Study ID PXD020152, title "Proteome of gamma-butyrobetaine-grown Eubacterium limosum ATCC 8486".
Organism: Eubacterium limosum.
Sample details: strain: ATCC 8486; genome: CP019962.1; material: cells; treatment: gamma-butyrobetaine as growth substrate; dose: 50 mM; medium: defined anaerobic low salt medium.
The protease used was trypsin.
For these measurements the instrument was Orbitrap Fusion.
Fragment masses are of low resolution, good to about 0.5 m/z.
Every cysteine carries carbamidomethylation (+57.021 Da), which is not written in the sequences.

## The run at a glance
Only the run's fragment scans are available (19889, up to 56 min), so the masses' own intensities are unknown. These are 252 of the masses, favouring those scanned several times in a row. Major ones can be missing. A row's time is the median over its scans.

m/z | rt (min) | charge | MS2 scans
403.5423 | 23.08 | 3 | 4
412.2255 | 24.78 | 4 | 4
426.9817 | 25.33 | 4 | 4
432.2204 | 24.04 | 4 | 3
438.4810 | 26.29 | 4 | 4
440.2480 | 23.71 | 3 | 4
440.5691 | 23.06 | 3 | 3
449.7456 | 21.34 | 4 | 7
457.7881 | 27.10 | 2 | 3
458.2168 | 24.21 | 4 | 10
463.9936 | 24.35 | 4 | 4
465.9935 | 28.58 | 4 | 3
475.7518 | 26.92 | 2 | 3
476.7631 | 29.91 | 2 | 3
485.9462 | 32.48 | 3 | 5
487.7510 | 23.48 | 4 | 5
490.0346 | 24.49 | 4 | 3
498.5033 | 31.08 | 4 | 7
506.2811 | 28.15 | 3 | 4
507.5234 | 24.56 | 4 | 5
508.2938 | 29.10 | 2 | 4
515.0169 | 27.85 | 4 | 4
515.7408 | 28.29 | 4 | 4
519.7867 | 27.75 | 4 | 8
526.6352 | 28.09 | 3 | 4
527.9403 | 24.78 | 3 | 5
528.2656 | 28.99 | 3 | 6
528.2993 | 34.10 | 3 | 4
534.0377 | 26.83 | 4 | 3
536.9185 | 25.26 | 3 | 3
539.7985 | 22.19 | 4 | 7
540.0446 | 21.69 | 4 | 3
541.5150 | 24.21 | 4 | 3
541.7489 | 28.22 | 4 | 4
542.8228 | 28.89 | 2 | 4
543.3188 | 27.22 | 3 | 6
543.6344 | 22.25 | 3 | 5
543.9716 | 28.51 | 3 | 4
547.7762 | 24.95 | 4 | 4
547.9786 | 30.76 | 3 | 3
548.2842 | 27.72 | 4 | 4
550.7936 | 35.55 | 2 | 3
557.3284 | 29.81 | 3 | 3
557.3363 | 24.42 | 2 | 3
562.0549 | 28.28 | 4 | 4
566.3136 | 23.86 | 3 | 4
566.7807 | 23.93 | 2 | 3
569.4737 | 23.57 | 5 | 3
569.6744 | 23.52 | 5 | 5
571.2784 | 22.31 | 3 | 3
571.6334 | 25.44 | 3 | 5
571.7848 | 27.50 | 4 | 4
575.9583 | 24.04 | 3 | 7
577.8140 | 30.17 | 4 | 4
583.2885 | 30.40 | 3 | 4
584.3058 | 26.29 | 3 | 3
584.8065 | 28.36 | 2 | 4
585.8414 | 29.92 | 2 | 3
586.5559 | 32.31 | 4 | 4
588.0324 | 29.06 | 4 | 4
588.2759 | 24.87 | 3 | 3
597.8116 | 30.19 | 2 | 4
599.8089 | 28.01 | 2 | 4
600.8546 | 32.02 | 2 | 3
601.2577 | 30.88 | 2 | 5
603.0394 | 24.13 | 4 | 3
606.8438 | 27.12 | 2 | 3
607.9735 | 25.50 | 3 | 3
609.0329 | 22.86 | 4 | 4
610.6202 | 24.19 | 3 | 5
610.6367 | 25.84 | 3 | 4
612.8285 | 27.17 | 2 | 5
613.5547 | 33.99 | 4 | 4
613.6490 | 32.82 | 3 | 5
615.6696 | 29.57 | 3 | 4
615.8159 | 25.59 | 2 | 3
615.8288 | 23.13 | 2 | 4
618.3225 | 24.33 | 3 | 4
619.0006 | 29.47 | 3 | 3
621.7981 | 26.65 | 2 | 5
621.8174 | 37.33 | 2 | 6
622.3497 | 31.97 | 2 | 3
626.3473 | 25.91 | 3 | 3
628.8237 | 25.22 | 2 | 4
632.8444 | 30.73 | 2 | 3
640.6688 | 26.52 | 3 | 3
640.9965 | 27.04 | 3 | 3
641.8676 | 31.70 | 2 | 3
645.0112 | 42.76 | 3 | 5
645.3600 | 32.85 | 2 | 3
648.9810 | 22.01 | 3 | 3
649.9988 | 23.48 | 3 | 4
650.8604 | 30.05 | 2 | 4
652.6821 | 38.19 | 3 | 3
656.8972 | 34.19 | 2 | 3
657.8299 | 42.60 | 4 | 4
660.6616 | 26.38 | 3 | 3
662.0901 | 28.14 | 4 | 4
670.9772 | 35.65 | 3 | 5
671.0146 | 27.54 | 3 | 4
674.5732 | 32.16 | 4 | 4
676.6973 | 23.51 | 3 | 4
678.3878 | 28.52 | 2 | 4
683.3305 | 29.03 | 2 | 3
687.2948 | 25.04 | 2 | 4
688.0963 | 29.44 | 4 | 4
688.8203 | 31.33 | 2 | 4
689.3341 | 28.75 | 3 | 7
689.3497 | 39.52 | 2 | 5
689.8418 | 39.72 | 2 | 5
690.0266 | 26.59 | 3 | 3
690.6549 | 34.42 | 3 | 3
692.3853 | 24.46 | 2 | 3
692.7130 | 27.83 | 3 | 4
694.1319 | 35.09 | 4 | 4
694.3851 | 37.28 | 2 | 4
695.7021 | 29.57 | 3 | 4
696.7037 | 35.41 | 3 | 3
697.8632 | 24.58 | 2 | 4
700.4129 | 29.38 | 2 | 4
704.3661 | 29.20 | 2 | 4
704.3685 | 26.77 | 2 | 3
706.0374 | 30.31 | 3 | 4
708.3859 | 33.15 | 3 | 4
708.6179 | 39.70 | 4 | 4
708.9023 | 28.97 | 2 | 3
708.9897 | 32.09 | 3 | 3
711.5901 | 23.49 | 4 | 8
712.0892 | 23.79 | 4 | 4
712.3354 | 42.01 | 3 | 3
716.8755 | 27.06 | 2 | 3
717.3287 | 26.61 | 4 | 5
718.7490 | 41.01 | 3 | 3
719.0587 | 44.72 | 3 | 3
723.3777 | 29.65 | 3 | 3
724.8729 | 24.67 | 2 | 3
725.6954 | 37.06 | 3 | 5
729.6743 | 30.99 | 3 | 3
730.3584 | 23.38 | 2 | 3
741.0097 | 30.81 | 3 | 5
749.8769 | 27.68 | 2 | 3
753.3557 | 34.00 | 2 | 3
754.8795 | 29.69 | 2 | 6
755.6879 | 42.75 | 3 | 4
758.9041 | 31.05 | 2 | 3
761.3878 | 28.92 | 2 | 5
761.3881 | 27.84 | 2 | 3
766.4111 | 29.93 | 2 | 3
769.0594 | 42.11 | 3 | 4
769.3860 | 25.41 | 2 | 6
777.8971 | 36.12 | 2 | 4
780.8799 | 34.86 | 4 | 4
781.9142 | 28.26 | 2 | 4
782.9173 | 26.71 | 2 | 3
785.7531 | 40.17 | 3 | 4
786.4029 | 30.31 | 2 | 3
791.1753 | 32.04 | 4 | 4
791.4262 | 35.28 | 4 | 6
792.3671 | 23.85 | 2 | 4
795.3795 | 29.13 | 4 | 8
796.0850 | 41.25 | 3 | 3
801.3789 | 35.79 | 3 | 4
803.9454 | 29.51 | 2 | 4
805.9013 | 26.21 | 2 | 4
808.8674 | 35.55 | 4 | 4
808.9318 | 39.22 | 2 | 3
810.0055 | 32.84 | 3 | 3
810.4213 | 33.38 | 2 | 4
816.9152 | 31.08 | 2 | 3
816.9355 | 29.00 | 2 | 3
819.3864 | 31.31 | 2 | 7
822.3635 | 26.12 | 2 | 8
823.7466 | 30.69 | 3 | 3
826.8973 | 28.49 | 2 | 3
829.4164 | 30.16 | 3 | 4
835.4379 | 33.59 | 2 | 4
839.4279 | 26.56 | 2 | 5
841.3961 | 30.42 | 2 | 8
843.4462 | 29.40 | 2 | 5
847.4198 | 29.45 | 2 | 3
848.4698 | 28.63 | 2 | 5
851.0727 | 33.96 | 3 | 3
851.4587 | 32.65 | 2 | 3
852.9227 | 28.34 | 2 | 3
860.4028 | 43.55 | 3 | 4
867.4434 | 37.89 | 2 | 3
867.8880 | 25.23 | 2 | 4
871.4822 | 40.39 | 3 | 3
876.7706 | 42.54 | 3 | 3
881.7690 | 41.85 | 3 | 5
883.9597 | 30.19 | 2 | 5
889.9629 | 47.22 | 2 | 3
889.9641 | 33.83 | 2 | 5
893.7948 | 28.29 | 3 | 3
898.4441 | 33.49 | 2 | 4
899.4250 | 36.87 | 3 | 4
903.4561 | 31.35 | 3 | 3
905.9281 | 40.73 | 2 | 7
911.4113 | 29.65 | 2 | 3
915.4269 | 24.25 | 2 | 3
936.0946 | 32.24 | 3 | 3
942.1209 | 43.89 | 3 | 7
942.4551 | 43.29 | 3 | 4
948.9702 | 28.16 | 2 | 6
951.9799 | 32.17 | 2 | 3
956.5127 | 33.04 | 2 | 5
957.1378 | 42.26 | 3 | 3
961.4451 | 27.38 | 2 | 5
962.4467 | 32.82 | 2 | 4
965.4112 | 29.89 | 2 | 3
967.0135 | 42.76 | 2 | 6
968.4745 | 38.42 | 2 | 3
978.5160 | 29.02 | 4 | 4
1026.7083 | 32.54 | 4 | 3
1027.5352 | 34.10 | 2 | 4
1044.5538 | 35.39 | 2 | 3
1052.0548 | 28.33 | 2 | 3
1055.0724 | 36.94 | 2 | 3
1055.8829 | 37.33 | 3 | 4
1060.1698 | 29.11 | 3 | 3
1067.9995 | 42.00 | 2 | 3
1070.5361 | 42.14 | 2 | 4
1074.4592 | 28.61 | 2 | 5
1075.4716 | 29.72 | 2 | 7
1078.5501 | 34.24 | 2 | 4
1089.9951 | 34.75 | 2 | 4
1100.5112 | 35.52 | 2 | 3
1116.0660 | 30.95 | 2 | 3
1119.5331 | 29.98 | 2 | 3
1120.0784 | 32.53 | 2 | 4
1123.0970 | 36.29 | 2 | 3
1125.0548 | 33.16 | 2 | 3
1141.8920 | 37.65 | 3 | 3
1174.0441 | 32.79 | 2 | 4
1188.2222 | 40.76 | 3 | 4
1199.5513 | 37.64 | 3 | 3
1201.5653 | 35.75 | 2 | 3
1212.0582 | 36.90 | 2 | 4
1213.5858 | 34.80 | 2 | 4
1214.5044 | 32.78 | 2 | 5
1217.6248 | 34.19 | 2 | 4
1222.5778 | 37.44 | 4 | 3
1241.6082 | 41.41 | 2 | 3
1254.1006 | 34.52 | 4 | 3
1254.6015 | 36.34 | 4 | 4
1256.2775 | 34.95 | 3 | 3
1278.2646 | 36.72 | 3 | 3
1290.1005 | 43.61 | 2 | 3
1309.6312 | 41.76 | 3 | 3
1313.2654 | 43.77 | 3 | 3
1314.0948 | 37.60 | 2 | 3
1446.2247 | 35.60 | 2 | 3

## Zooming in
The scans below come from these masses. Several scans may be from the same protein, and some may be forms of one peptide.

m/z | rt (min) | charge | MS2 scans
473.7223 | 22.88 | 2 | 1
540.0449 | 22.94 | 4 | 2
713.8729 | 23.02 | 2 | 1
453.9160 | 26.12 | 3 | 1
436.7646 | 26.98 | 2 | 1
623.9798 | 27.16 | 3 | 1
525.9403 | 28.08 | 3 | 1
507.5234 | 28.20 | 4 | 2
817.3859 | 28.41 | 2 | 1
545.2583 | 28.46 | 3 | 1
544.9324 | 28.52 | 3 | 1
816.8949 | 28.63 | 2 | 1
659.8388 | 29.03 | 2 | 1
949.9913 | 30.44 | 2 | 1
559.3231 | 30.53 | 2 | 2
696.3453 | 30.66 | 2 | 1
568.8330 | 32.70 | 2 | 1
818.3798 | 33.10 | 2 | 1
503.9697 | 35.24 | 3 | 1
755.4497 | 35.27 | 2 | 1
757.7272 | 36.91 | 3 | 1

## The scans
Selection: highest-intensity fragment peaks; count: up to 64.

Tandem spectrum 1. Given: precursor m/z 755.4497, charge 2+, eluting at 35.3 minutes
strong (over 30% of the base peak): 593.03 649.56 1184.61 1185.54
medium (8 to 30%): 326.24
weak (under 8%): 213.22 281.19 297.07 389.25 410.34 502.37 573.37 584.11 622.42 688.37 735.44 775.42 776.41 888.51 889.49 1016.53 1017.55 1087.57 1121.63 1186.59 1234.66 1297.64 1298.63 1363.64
Identified fragments: y3 +LEK at 389.25; y4 +L at 502.37; y5 +A at 573.37; y6 +D at 688.37; y7 +S at 775.42; y8 +I at 888.51; y9 +Q at 1016.53; y11 +PA at 1184.61; y11++ at 593.03; y12 +I at 1297.64; y12++ at 649.56; b3 +IVI at 326.24; b6 +PAQ at 622.42; b7 +I at 735.44; b11 at 1121.63; b12 +L at 1234.66; y7 M+1 at 776.41; y8 M+1 at 889.49; y9 M+1 at 1017.55; y11 M+1 at 1185.54; y12 M+1 at 1298.63
Best hit: IVIPAQISDALLEK
Match probability: 99%
Other contenders: none

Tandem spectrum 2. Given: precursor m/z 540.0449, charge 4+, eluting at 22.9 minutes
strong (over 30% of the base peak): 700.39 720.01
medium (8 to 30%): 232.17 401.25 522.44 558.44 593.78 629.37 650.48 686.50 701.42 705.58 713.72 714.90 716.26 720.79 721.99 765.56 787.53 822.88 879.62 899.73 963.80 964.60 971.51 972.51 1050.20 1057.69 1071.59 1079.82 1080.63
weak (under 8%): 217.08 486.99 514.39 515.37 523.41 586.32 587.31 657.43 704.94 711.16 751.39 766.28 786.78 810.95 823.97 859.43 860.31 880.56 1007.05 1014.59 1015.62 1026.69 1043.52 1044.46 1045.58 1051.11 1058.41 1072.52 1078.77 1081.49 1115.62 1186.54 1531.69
Identified fragments: y6 at 686.50; y7++ +N at 401.25; y9 +DG at 972.51; y9++ at 486.99; y11++ +RE at 629.37; y15++ at 822.88; y19+++ at 700.39; b5 at 514.39; b11++ at 593.78
Best hit: GDIIDVVSTREDGNIVVSIR
Match probability: 25%
Other contenders: none

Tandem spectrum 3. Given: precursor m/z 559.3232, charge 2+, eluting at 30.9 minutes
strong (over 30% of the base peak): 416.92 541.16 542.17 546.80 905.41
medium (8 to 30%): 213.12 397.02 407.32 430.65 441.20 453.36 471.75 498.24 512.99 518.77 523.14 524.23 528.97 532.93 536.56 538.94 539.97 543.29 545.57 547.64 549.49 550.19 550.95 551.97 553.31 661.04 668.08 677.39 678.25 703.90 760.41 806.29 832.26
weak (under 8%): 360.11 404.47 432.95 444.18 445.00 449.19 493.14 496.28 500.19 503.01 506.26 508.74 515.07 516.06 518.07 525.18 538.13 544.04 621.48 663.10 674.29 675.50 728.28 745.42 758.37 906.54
Identified fragments: y3 +NAR at 360.11; y6 +GFL at 677.39; y7 +E at 806.29; y8 +V at 905.41; y8++ at 453.36; b2 +IV at 213.12; b4 +VE at 441.20; b5 +G at 498.24; b7 +FL at 758.37; parent-H2O++ at 550.19; y6 M+1 at 678.25; y8 M+1 at 906.54
Best hit: IVVEGFLNAR
Match probability: 99%
Other contenders: none

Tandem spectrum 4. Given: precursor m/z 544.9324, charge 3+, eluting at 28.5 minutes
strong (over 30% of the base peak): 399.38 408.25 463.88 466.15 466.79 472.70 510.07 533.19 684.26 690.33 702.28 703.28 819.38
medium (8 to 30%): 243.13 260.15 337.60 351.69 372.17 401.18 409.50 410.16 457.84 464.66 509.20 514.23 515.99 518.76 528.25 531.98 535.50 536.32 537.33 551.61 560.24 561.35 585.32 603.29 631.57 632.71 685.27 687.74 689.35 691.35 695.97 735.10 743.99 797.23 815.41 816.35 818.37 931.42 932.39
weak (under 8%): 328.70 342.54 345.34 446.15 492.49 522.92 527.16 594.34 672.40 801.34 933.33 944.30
Identified fragments: y2 +IK at 260.15; y4 +GE at 446.15; y5 +N at 560.24; y6 +E at 689.35; y6++ at 345.34; y7 +E at 818.37; y7++ at 410.16; y8 +L at 931.42; y8++ at 466.15; y9++ +V at 515.99; y10++ +A at 551.61; y11++ +C at 631.57; y12++ +E at 695.97; b2 +EI at 243.13; b3 +E at 372.17; b5 +CA at 603.29; b6 +V at 702.28; b7 +L at 815.41; b7++ at 408.25; b8 +E at 944.30; b8++ at 472.70; b10++ +EN at 594.34; y6-NH3 at 672.40; y7-NH3 at 801.34; b4-H2O at 514.23; b6-H2O at 684.26; b7-H2O++ at 399.38; b8-H2O++ at 463.88; b9-H2O++ at 528.25; b6-H2O M+1 at 685.27; b6 M+1 at 703.28; b7 M+1 at 816.35
Best hit: EIECAVLEENGEIK
Match probability: 99%
Other contenders: none

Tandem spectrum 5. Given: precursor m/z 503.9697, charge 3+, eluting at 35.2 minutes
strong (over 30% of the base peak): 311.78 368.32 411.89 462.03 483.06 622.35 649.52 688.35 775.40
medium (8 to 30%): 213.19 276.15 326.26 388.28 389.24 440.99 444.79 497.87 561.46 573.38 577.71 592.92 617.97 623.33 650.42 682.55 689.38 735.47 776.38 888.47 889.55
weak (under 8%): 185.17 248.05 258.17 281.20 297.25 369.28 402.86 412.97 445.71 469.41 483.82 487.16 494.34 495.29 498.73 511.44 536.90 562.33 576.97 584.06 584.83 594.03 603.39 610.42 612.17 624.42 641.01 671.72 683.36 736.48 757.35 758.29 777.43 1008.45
Same neutral mass as scan 1, at another charge and at about the same time. Shared peaks include that scan's b7, y3, y5, y6, y7, y8, y11++ and y12++.
Identified fragments: y2 +EK at 276.15; y3 +L at 389.24; y5 +AL at 573.38; y6 +D at 688.35; y7 +S at 775.40; y7++ at 388.28; y8 +I at 888.47; y8++ at 444.79; y11++ +PAQ at 592.92; y12++ +I at 649.52; b2 +IV at 213.19; b3 +I at 326.26; b5 +PA at 494.34; b6 +Q at 622.35; b6++ at 311.78; b7 +I at 735.47; b7++ at 368.32; b8++ +S at 411.89; b9++ +D at 469.41; b10 +A at 1008.45; b11++ +L at 561.46; b12++ +L at 617.97; b13++ +E at 682.55; y2-H2O at 258.17; b8-H2O++ at 402.86; a2 at 185.17; b6 M+1 at 623.33; y6 M+1 at 689.38; b7 M+1 at 736.48; y7 M+1 at 776.38; y8 M+1 at 889.55
Best hit: IVIPAQISDALLEK
Match probability: 99%
Other contenders: none

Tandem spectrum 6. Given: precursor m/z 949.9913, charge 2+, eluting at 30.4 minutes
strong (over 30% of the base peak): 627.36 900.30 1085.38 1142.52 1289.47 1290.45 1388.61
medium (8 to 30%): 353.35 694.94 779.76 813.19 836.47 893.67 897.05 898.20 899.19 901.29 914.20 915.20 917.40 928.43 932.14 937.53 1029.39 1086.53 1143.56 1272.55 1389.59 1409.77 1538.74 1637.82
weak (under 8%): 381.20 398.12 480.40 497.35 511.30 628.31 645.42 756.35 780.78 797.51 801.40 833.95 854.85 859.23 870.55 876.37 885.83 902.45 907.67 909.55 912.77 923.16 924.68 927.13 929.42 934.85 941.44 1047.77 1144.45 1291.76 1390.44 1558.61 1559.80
Identified fragments: y5 at 627.36; y6 +E at 756.35; y7 +G at 813.19; y8 +S at 900.30; y10 +GQ at 1085.38; y11 +G at 1142.52; y12 +F at 1289.47; y12++ at 645.42; y13 +V at 1388.61; y13++ at 694.94; y15 +GI at 1558.61; y15++ at 779.76; y16++ +L at 836.47; y17++ +N at 893.67; b4 at 398.12; b5 +I at 511.30; b13 at 1272.55; b14 +H at 1409.77; b15 +E at 1538.74; b16 +V at 1637.82; b4-NH3 at 381.20; b8-NH3 at 797.51; y5 M+1 at 628.31; y8 M+1 at 901.29; y12 M+1 at 1290.45; y13 M+1 at 1389.59; y15 M+1 at 1559.80
Best hit: INLGIVFGGQSGEHEVSR
Match probability: 99%
Other contenders: none

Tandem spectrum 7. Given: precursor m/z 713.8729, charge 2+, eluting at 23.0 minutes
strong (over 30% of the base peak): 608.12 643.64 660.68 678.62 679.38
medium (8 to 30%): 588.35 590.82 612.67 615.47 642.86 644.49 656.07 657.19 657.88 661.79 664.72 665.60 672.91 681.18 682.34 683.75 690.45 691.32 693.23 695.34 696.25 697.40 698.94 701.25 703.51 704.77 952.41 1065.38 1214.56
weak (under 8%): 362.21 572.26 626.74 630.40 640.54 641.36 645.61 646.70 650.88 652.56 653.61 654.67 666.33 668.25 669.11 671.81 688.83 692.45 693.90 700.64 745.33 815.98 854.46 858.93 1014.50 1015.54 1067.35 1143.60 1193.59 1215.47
Identified fragments: y3 +QSK at 362.21; y5 +LI at 588.35; y7 +HE at 854.46; y8 +C at 1014.50; y9 +E at 1143.60; y9++ at 572.26; y10 +A at 1214.56; y10++ at 608.12; b8 at 952.41; b9 +I at 1065.38; b10 +Q at 1193.59; a6 at 682.34; parent-H2O++ at 704.77; y10 M+1 at 1215.47
Best hit: IVAECHELIQSK
Match probability: 99%
Other contenders: none

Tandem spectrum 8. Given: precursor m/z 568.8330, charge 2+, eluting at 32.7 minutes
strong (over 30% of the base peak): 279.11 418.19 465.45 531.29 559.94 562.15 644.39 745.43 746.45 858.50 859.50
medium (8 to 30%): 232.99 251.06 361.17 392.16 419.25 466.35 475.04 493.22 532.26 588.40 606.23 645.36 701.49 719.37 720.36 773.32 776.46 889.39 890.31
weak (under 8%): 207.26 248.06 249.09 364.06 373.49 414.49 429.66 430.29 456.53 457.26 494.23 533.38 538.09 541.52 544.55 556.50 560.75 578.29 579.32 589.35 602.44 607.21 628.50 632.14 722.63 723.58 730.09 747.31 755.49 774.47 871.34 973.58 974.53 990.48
Identified fragments: y2 +TK at 248.06; y3 +I at 361.17; y4 +G at 418.19; y5 +I at 531.29; y6 +L at 644.39; y7 +T at 745.43; y8 +I at 858.50; y9 +D at 973.58; b2 +YD at 279.11; b3 +I at 392.16; b4 +T at 493.22; b5 +L at 606.23; b6 +I at 719.37; b7 +G at 776.46; b8 +I at 889.39; b9 +T at 990.48; b4-H2O at 475.04; a2 at 251.06; a3 at 364.06; a5 at 578.29; parent-H2O++ at 559.94; y4 M+1 at 419.25; b4 M+1 at 494.23; y5 M+1 at 532.26; b5 M+1 at 607.21; y6 M+1 at 645.36; b6 M+1 at 720.36; y7 M+1 at 746.45; y8 M+1 at 859.50
Best hit: YDITLIGITK
Match probability: 99%
Other contenders: none

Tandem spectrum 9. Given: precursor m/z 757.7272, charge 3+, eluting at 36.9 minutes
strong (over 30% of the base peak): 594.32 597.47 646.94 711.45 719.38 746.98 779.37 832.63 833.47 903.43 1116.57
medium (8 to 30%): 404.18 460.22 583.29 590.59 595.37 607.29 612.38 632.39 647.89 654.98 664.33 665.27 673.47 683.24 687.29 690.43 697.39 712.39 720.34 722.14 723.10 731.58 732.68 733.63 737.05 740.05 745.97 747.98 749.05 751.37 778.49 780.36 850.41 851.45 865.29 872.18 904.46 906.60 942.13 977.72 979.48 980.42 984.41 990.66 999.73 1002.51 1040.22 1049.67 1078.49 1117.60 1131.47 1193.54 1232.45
Identified fragments: y4 at 460.22; y5 +F at 607.29; y6 +G at 664.33; y7 +N(deam) at 779.37; y8 +A at 850.41; y9 +E at 979.48; y10 +V at 1078.49; b11 at 1193.54; b11++ at 597.47; b12++ +V at 646.94; b13++ +E at 711.45; b14++ +A at 746.98; b16++ +N(deam)G at 832.63; b17++ +F at 906.60; b19++ +SV at 999.73; y7 M+1 at 780.36; y8 M+1 at 851.45; y9 M+1 at 980.42
Best hit: LSDISHAIQEVVEAN(deam)GFSVVR
Match probability: 85%
Other contenders: none

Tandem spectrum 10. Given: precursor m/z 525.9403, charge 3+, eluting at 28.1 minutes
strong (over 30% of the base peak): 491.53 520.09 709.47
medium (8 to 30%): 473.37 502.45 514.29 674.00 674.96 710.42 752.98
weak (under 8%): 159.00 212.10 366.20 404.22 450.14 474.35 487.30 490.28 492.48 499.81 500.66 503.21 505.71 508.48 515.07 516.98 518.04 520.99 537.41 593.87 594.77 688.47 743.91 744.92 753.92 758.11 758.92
Identified fragments: y3 +KEK at 404.22; y10++ at 593.87; y11++ +C at 674.00; y12++ +A at 709.47; y13++ +S at 752.98; y13-H2O++ at 743.91; y13+++ or y4-NH3 at 502.45; parent-H2O+++ at 520.09
Best hit: ASACNVIEVIDKEK
Match probability: 99%
Other contenders: none

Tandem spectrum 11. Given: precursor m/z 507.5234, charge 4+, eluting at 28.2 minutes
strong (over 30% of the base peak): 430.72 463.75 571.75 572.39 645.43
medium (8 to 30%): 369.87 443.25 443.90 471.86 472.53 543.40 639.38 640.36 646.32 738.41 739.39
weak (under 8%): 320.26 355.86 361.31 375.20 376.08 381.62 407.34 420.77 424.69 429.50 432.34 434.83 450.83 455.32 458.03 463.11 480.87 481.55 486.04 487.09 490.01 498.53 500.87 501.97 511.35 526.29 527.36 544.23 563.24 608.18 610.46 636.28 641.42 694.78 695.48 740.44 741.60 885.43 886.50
Relative to scan 6, the neutral mass is about 128.10 Da heavier. Shared peaks include scan 6's y12++ and y13++. Moved by the same mass: scan 6's b4 to 526.29 (b5 here), b5 to 639.38 (b6 here).
Identified fragments: y3 +VSR at 361.31; y7++ at 407.34; y8++ +S at 450.83; y10++ +GQ at 543.40; y11++ +G at 571.75; y12++ +F at 645.43; y12+++ at 430.72; y13++ +V at 694.78; y13+++ at 463.75; b5 at 526.29; b6 +I at 639.38; b6++ at 320.26; b7 +V at 738.41; b7++ at 369.87; b8++ +F at 443.25; b9++ +G at 471.86; b5 M+1 at 527.36; b6 M+1 at 640.36; b7 M+1 at 739.39
Best hit: KINLGIVFGGQSGEHEVSR
Match probability: 99%
Other contenders: none

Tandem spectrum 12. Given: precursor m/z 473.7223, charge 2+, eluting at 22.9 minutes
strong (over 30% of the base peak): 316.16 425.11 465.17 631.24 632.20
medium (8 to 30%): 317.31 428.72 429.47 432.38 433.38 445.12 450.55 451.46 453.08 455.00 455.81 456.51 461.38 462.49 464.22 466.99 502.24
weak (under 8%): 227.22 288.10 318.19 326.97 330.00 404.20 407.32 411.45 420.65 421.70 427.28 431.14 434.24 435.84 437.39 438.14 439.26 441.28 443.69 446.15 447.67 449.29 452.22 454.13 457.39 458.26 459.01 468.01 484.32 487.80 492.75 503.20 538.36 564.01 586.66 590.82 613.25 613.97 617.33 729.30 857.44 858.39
Identified fragments: y3 +PEA at 316.16; y4 +E at 445.12; y6 +TA at 617.33; b3 +TEV at 330.00; b4 +T at 431.14; b5 +A at 502.24; b6 +E at 631.24; b8 +PE at 857.44; b5-H2O at 484.32; b6-H2O at 613.25; parent-H2O++ at 465.17; y4 M+1 at 446.15; b5 M+1 at 503.20; b6 M+1 at 632.20; b8 M+1 at 858.39
Best hit: TEVTAEPEA
Match probability: 99%
Other contenders: none

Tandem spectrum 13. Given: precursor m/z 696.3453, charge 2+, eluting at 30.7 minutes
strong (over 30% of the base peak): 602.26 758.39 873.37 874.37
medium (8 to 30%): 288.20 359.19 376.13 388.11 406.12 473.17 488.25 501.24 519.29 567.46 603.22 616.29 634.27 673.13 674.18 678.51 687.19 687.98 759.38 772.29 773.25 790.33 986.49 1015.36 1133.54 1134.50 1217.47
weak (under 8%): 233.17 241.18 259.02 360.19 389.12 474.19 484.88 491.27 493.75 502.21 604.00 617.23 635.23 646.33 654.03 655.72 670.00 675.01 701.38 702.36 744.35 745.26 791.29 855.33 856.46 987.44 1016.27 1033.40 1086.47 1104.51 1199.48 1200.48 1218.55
Identified fragments: y2 +LR at 288.20; y3 +A at 359.19; y4 +E at 488.25; y5 +N at 602.26; y6 +V at 701.38; y7 +G at 758.39; y8 +D at 873.37; y9 +I at 986.49; y9++ at 493.75; y10 +F at 1133.54; y10++ at 567.46; b2 +EE at 259.02; b3 +F at 406.12; b4 +I at 519.29; b5 +D at 634.27; b7 +GV at 790.33; b9 +NE at 1033.40; b10 +A at 1104.51; b11 +L at 1217.47; y8-H2O at 855.33; b2-H2O at 241.18; b3-H2O at 388.11; b4-H2O at 501.24; b5-H2O at 616.29; b7-H2O at 772.29; b9-H2O at 1015.36; b10-H2O at 1086.47; b11-H2O at 1199.48; a4 at 491.27; parent-H2O++ at 687.19; y5 M+1 at 603.22; b5 M+1 at 635.23; y6 M+1 at 702.36; y7 M+1 at 759.38; b7-H2O M+1 at 773.25; b7 M+1 at 791.29; y8 M+1 at 874.37; y9 M+1 at 987.44; b9-H2O M+1 at 1016.27; y10 M+1 at 1134.50; b11 M+1 at 1218.55
Best hit: EEFIDGVNEALR
Match probability: 99%
Other contenders: none

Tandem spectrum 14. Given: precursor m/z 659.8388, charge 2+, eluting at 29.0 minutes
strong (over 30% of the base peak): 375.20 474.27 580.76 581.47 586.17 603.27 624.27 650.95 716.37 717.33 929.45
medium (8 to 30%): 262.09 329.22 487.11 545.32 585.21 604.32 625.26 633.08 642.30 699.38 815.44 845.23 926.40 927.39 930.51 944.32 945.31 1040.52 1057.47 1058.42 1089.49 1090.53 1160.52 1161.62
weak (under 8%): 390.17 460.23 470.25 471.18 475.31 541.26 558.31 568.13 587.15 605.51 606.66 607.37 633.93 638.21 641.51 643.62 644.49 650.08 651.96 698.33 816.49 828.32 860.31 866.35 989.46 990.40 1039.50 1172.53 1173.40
Compared with scan 10, this peptide measures about 257.14 Da lighter. Moved by the same mass, divided by the ion's charge: that scan's y11++ to 545.32 (y9++ here), y12++ to 580.76 (y10++ here), y13++ to 624.27 (y11++ here).
Identified fragments: y2 +DK at 262.09; y3 +I at 375.20; y4 +V at 474.27; y5 +E at 603.27; y6 +I at 716.37; y7 +V at 815.44; y8 +N at 929.45; y9 +C at 1089.49; y9++ at 545.32; y10 +A at 1160.52; y10++ at 580.76; y11++ +S at 624.27; b4 at 390.17; b8 at 845.23; b9 +V at 944.32; b10 +I at 1057.47; b11 +D at 1172.53; y6-NH3 at 699.38; b5-NH3 at 487.11; b6-H2O at 585.21; b8-NH3 at 828.32; b9-H2O at 926.40; b9-NH3 at 927.39; b10-H2O at 1039.50; b10-NH3 at 1040.52; b6-NH3 or y5-NH3 at 586.17; parent-H2O++ at 650.95; y4 M+1 at 475.31; y5 M+1 at 604.32; y6 M+1 at 717.33; y7 M+1 at 816.49; y8 M+1 at 930.51; b9 M+1 at 945.31; b10 M+1 at 1058.42; y9 M+1 at 1090.53; y10 M+1 at 1161.62; b11 M+1 at 1173.40
Best hit: ASACNVIEVIDK
Match probability: 99%
Other contenders: none

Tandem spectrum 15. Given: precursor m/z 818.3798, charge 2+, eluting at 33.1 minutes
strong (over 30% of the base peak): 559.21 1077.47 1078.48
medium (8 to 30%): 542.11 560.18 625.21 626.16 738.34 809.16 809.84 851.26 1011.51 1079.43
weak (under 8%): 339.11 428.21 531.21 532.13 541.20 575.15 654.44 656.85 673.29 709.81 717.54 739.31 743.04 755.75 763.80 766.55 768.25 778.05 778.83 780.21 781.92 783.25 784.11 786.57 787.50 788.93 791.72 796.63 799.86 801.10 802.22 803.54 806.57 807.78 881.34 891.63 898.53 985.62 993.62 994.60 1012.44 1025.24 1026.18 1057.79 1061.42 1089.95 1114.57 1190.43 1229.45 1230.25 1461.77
Identified fragments: y5 at 625.21; y6 +L at 738.34; y7 +I at 851.26; y9 +PE at 1077.47; b5 at 559.21; b8 +PEI at 898.53; b9 +L at 1011.51; b4-H2O at 428.21; b5-H2O at 541.20; b5-NH3 at 542.11; b7-NH3 at 768.25; b8-NH3 at 881.34; a5 at 531.21; parent-H2O++ at 809.16; b5 M+1 at 560.18; y5 M+1 at 626.16; y6 M+1 at 739.31; b9 M+1 at 1012.44; y9 M+1 at 1078.48
Best hit: SDENLPEILGDYDR
Match probability: 99%
Other contenders: none

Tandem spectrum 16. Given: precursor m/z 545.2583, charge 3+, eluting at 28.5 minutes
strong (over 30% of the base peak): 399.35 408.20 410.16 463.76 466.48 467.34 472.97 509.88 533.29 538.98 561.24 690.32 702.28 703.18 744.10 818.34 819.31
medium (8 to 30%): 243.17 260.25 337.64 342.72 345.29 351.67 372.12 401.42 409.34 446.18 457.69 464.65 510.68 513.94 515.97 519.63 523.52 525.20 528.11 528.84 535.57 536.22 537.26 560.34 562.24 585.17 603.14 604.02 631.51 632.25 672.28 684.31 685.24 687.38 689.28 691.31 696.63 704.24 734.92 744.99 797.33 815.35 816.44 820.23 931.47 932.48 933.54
Relative to scan 4, this peptide measures about 0.98 Da heavier. Shared peaks include scan 4's b6, b7, b7++, b8++, y2, y4, y7++ and y8++.
Identified fragments: y2 +IK at 260.25; y4 +GE at 446.18; y5 +N(deam) at 561.24; y6 +E at 690.32; y7 +E at 819.31; y7++ at 410.16; y8 +L at 932.48; y8++ at 466.48; y11++ +CAV at 632.25; y12++ +E at 696.63; b3 +EIE at 372.12; b5 +CA at 603.14; b6 +V at 702.28; b7 +L at 815.35; b7++ at 408.20; b8++ +E at 472.97; b9++ +E at 537.26; y6-H2O at 672.28; b5-H2O at 585.17; b6-H2O at 684.31; b7-H2O at 797.33; b7-H2O++ at 399.35; b8-H2O++ at 463.76; b2 or y2-NH3 at 243.17; b13++ or y13-H2O++ at 744.10; y5 M+1 at 562.24; b5 M+1 at 604.02; b6-H2O M+1 at 685.24; y6 M+1 at 691.31; b6 M+1 at 703.18; b7 M+1 at 816.44; y7 M+1 at 820.23; y8 M+1 at 933.54
Best hit: EIECAVLEEN(deam)GEIK
Match probability: 98%
Other contenders: none

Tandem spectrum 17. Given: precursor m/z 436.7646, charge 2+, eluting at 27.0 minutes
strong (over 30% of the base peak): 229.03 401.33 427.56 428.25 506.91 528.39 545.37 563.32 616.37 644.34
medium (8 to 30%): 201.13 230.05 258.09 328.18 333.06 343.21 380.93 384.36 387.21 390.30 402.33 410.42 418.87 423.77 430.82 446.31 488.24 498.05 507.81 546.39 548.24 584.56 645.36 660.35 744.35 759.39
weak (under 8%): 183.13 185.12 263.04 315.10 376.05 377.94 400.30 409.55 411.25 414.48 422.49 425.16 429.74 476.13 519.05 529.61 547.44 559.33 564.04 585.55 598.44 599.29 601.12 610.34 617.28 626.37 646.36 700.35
Identified fragments: y3 +IVR at 387.21; y4 +T at 488.24; y5 +G at 545.37; y6 +V at 644.34; y7 +D at 759.39; b2 +ID at 229.03; b3 +V at 328.18; b6 +GTI at 599.29; y6-H2O at 626.37; a2 at 201.13; parent-H2O++ at 427.56; y5 M+1 at 546.39; y6 M+1 at 645.36
Best hit: IDVGTIVR
Match probability: 99%
Other contenders: none

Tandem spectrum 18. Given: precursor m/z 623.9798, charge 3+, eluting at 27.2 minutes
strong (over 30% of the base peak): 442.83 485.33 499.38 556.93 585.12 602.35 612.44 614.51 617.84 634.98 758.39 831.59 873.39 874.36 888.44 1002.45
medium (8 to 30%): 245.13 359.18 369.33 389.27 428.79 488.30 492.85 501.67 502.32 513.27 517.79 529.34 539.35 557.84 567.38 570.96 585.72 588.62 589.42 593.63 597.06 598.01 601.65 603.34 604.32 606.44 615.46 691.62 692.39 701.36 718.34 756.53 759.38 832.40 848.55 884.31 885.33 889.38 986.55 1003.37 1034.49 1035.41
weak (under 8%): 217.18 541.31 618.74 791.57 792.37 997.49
Relative to scan 13, this peptide measures about 478.24 Da heavier. The peaks in common include that scan's y3, y4, y5, y6, y7, y8, y9 and y10++. Moved by the same mass: that scan's b3 to 884.31 (b7 here), b4 to 997.49 (b8 here).
Identified fragments: y3 +ALR at 359.18; y4 +E at 488.30; y5 +N at 602.35; y6 +V at 701.36; y7 +G at 758.39; y8 +D at 873.39; y9 +I at 986.55; y10++ +F at 567.38; y14++ at 831.59; b6++ at 369.33; b7 +F at 884.31; b7++ at 442.83; b8 +I at 997.49; b8++ at 499.38; b9++ +D at 556.93; b10++ +G at 585.12; b11++ +V at 634.98; b13++ +NE at 756.53; b15++ +AL at 848.55; y5 M+1 at 603.34; y7 M+1 at 759.38; y8 M+1 at 874.36; b7 M+1 at 885.33
Best hit: AHNREEFIDGVNEALR
Match probability: 99%
Other contenders: none

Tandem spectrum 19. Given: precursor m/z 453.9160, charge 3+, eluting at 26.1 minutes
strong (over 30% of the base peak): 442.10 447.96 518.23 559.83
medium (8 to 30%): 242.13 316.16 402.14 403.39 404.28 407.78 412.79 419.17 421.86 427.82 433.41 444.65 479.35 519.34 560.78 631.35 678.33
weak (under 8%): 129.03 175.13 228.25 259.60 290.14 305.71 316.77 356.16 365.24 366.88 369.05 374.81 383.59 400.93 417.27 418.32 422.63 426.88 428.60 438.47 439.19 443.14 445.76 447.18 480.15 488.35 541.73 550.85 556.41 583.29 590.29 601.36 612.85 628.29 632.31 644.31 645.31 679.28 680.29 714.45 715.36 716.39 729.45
Identified fragments: y1 +R at 175.13; y2 +D at 290.14; y4 +DL at 518.23; y5 +L at 631.35; y5++ at 316.16; y7++ +TT at 417.27; y10++ +PGM at 559.83; b2 +IK at 242.13; b6 at 628.29; b7 +T at 729.45; b7++ at 365.24; b8++ +L at 421.86; b9++ +D at 479.35; b8-H2O++ at 412.79; parent-H2O+++ at 447.96; y4 M+1 at 519.34; y5 M+1 at 632.31
Best hit: IKPGMTTLDLDR
Match probability: 99%
Other contenders: none

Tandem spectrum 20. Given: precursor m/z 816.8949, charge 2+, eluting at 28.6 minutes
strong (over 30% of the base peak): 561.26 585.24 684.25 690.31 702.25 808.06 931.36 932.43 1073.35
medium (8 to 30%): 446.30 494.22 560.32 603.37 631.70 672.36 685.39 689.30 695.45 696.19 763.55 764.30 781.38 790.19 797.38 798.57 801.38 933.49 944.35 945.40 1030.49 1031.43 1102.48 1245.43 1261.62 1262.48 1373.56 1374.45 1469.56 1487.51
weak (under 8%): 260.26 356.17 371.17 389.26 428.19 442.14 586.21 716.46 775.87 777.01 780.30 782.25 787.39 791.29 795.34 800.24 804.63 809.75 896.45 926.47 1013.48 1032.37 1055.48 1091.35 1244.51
The same neutral mass as scan 4, at another charge and at about the same time. Recurring here: scan 4's b5, b6, b8, y2, y4, y5, y6 and y8.
Identified fragments: y2 +IK at 260.26; y3 +E at 389.26; y4 +G at 446.30; y5 +N at 560.32; y6 +E at 689.30; y8 +LE at 931.36; y9 +V at 1030.49; y11 +CA at 1261.62; b5 at 603.37; b6 +V at 702.25; b8 +LE at 944.35; b9 +E at 1073.35; b12 +NGE at 1373.56; y3-H2O at 371.17; y4-H2O at 428.19; y6-NH3 at 672.36; y7-H2O at 800.24; y7-NH3 at 801.38; y9-NH3 at 1013.48; b5-H2O at 585.24; b6-H2O at 684.25; b7-H2O at 797.38; b8-H2O at 926.47; b9-H2O at 1055.48; b13-NH3 at 1469.56; a7 at 787.39; parent-H2O++ at 808.06; b6-H2O M+1 at 685.39; b8 M+1 at 945.40
Best hit: EIECAVLEENGEIK
Match probability: 99%
Other contenders: none

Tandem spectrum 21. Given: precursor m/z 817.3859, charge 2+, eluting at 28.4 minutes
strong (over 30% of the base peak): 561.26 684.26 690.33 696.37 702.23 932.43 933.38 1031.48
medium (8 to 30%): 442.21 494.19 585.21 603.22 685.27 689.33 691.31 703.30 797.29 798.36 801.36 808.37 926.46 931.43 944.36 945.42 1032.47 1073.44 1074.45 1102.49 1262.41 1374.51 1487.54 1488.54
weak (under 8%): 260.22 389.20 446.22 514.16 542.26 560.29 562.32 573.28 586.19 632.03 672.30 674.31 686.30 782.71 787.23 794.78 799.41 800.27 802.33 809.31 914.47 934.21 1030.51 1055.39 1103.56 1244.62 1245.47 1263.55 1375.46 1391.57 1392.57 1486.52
Same neutral mass as scan 16, in a different charge state and at about the same time. Shared peaks include scan 16's b5, b6, y2, y4, y5, y6, y8 and y12++.
Identified fragments: y2 +IK at 260.22; y3 +E at 389.20; y4 +G at 446.22; y5 +N(deam) at 561.26; y6 +E at 690.33; y8 +LE at 932.43; y9 +V at 1031.48; y10 +A at 1102.49; y11 +C at 1262.41; y12 +E at 1391.57; y12++ at 696.37; b5 at 603.22; b6 +V at 702.23; b8 +LE at 944.36; b9 +E at 1073.44; b12 +N(deam)GE at 1374.51; b13 +I at 1487.54; y6-H2O at 672.30; y7-H2O at 801.36; y8-H2O at 914.47; y11-H2O at 1244.62; b4-H2O at 514.16; b5-H2O at 585.21; b6-H2O at 684.26; b7-H2O at 797.29; b8-H2O at 926.46; b9-H2O at 1055.39; a6 at 674.31; parent-H2O++ at 808.37; y5 M+1 at 562.32; b6-H2O M+1 at 685.27; y6 M+1 at 691.31; b6 M+1 at 703.30; b7-H2O M+1 at 798.36; y8 M+1 at 933.38; b8 M+1 at 945.42; y9 M+1 at 1032.47; b9 M+1 at 1074.45; y10 M+1 at 1103.56; y11 M+1 at 1263.55; b12 M+1 at 1375.46; y12 M+1 at 1392.57; b13 M+1 at 1488.54
Best hit: EIECAVLEEN(deam)GEIK
Match probability: 95%
Other contenders: none

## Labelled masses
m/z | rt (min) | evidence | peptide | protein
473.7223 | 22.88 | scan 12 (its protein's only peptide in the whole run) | TEVTAEPEA | Na+/H+ antiporter NhaC family protein (A0AAC9W4R4) (rests on one peptide)
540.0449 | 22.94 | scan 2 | GDIIDVVSTREDGNIVVSIR (only a guess) | histidine kinase (A0AAC9W3E3), if the peptide is right
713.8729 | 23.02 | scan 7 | IVAECHELIQSK | map
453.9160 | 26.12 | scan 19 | IKPGMTTLDLDR | map
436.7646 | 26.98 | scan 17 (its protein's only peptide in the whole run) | IDVGTIVR | Phage holin (A0AAC9QSV3) (rests on one peptide)
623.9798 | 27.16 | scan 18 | AHNREEFIDGVNEALR | ddl
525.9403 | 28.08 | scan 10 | ASACNVIEVIDKEK | ddl
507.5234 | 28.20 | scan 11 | KINLGIVFGGQSGEHEVSR | ddl
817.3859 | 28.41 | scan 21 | EIECAVLEEN(deam)GEIK | ddl
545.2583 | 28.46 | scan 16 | EIECAVLEEN(deam)GEIK | ddl
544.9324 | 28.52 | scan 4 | EIECAVLEENGEIK | ddl
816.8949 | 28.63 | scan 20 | EIECAVLEENGEIK | ddl
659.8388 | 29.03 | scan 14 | ASACNVIEVIDK | ddl
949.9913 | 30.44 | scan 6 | INLGIVFGGQSGEHEVSR | ddl
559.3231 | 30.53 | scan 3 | IVVEGFLNAR | ddl
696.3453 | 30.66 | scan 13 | EEFIDGVNEALR | ddl
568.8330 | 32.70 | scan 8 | YDITLIGITK | ddl
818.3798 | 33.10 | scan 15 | SDENLPEILGDYDR | histidine kinase (A0AAC9W3E3)
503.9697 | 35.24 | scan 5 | IVIPAQISDALLEK | ddl
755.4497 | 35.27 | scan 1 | IVIPAQISDALLEK | ddl
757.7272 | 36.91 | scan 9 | LSDISHAIQEVVEAN(deam)GFSVVR | map

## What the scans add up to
- Scans 1, 3, 4, 5, 6, 8, 10, 11, 13, 14, 16, 18, 20 and 21: 10 peptides of D-alanine--D-alanine ligase (ddl, A0A6N2Z8H5). These scans cover residues 165-207, 349-364, 369-392 and 420-433 of its 510 residues.
- Scans 7, 9 and 19: 3 peptides of Methionine aminopeptidase (map, A0AAC9QT90). These scans cover residues 19-42 and 143-163 of its 249 residues.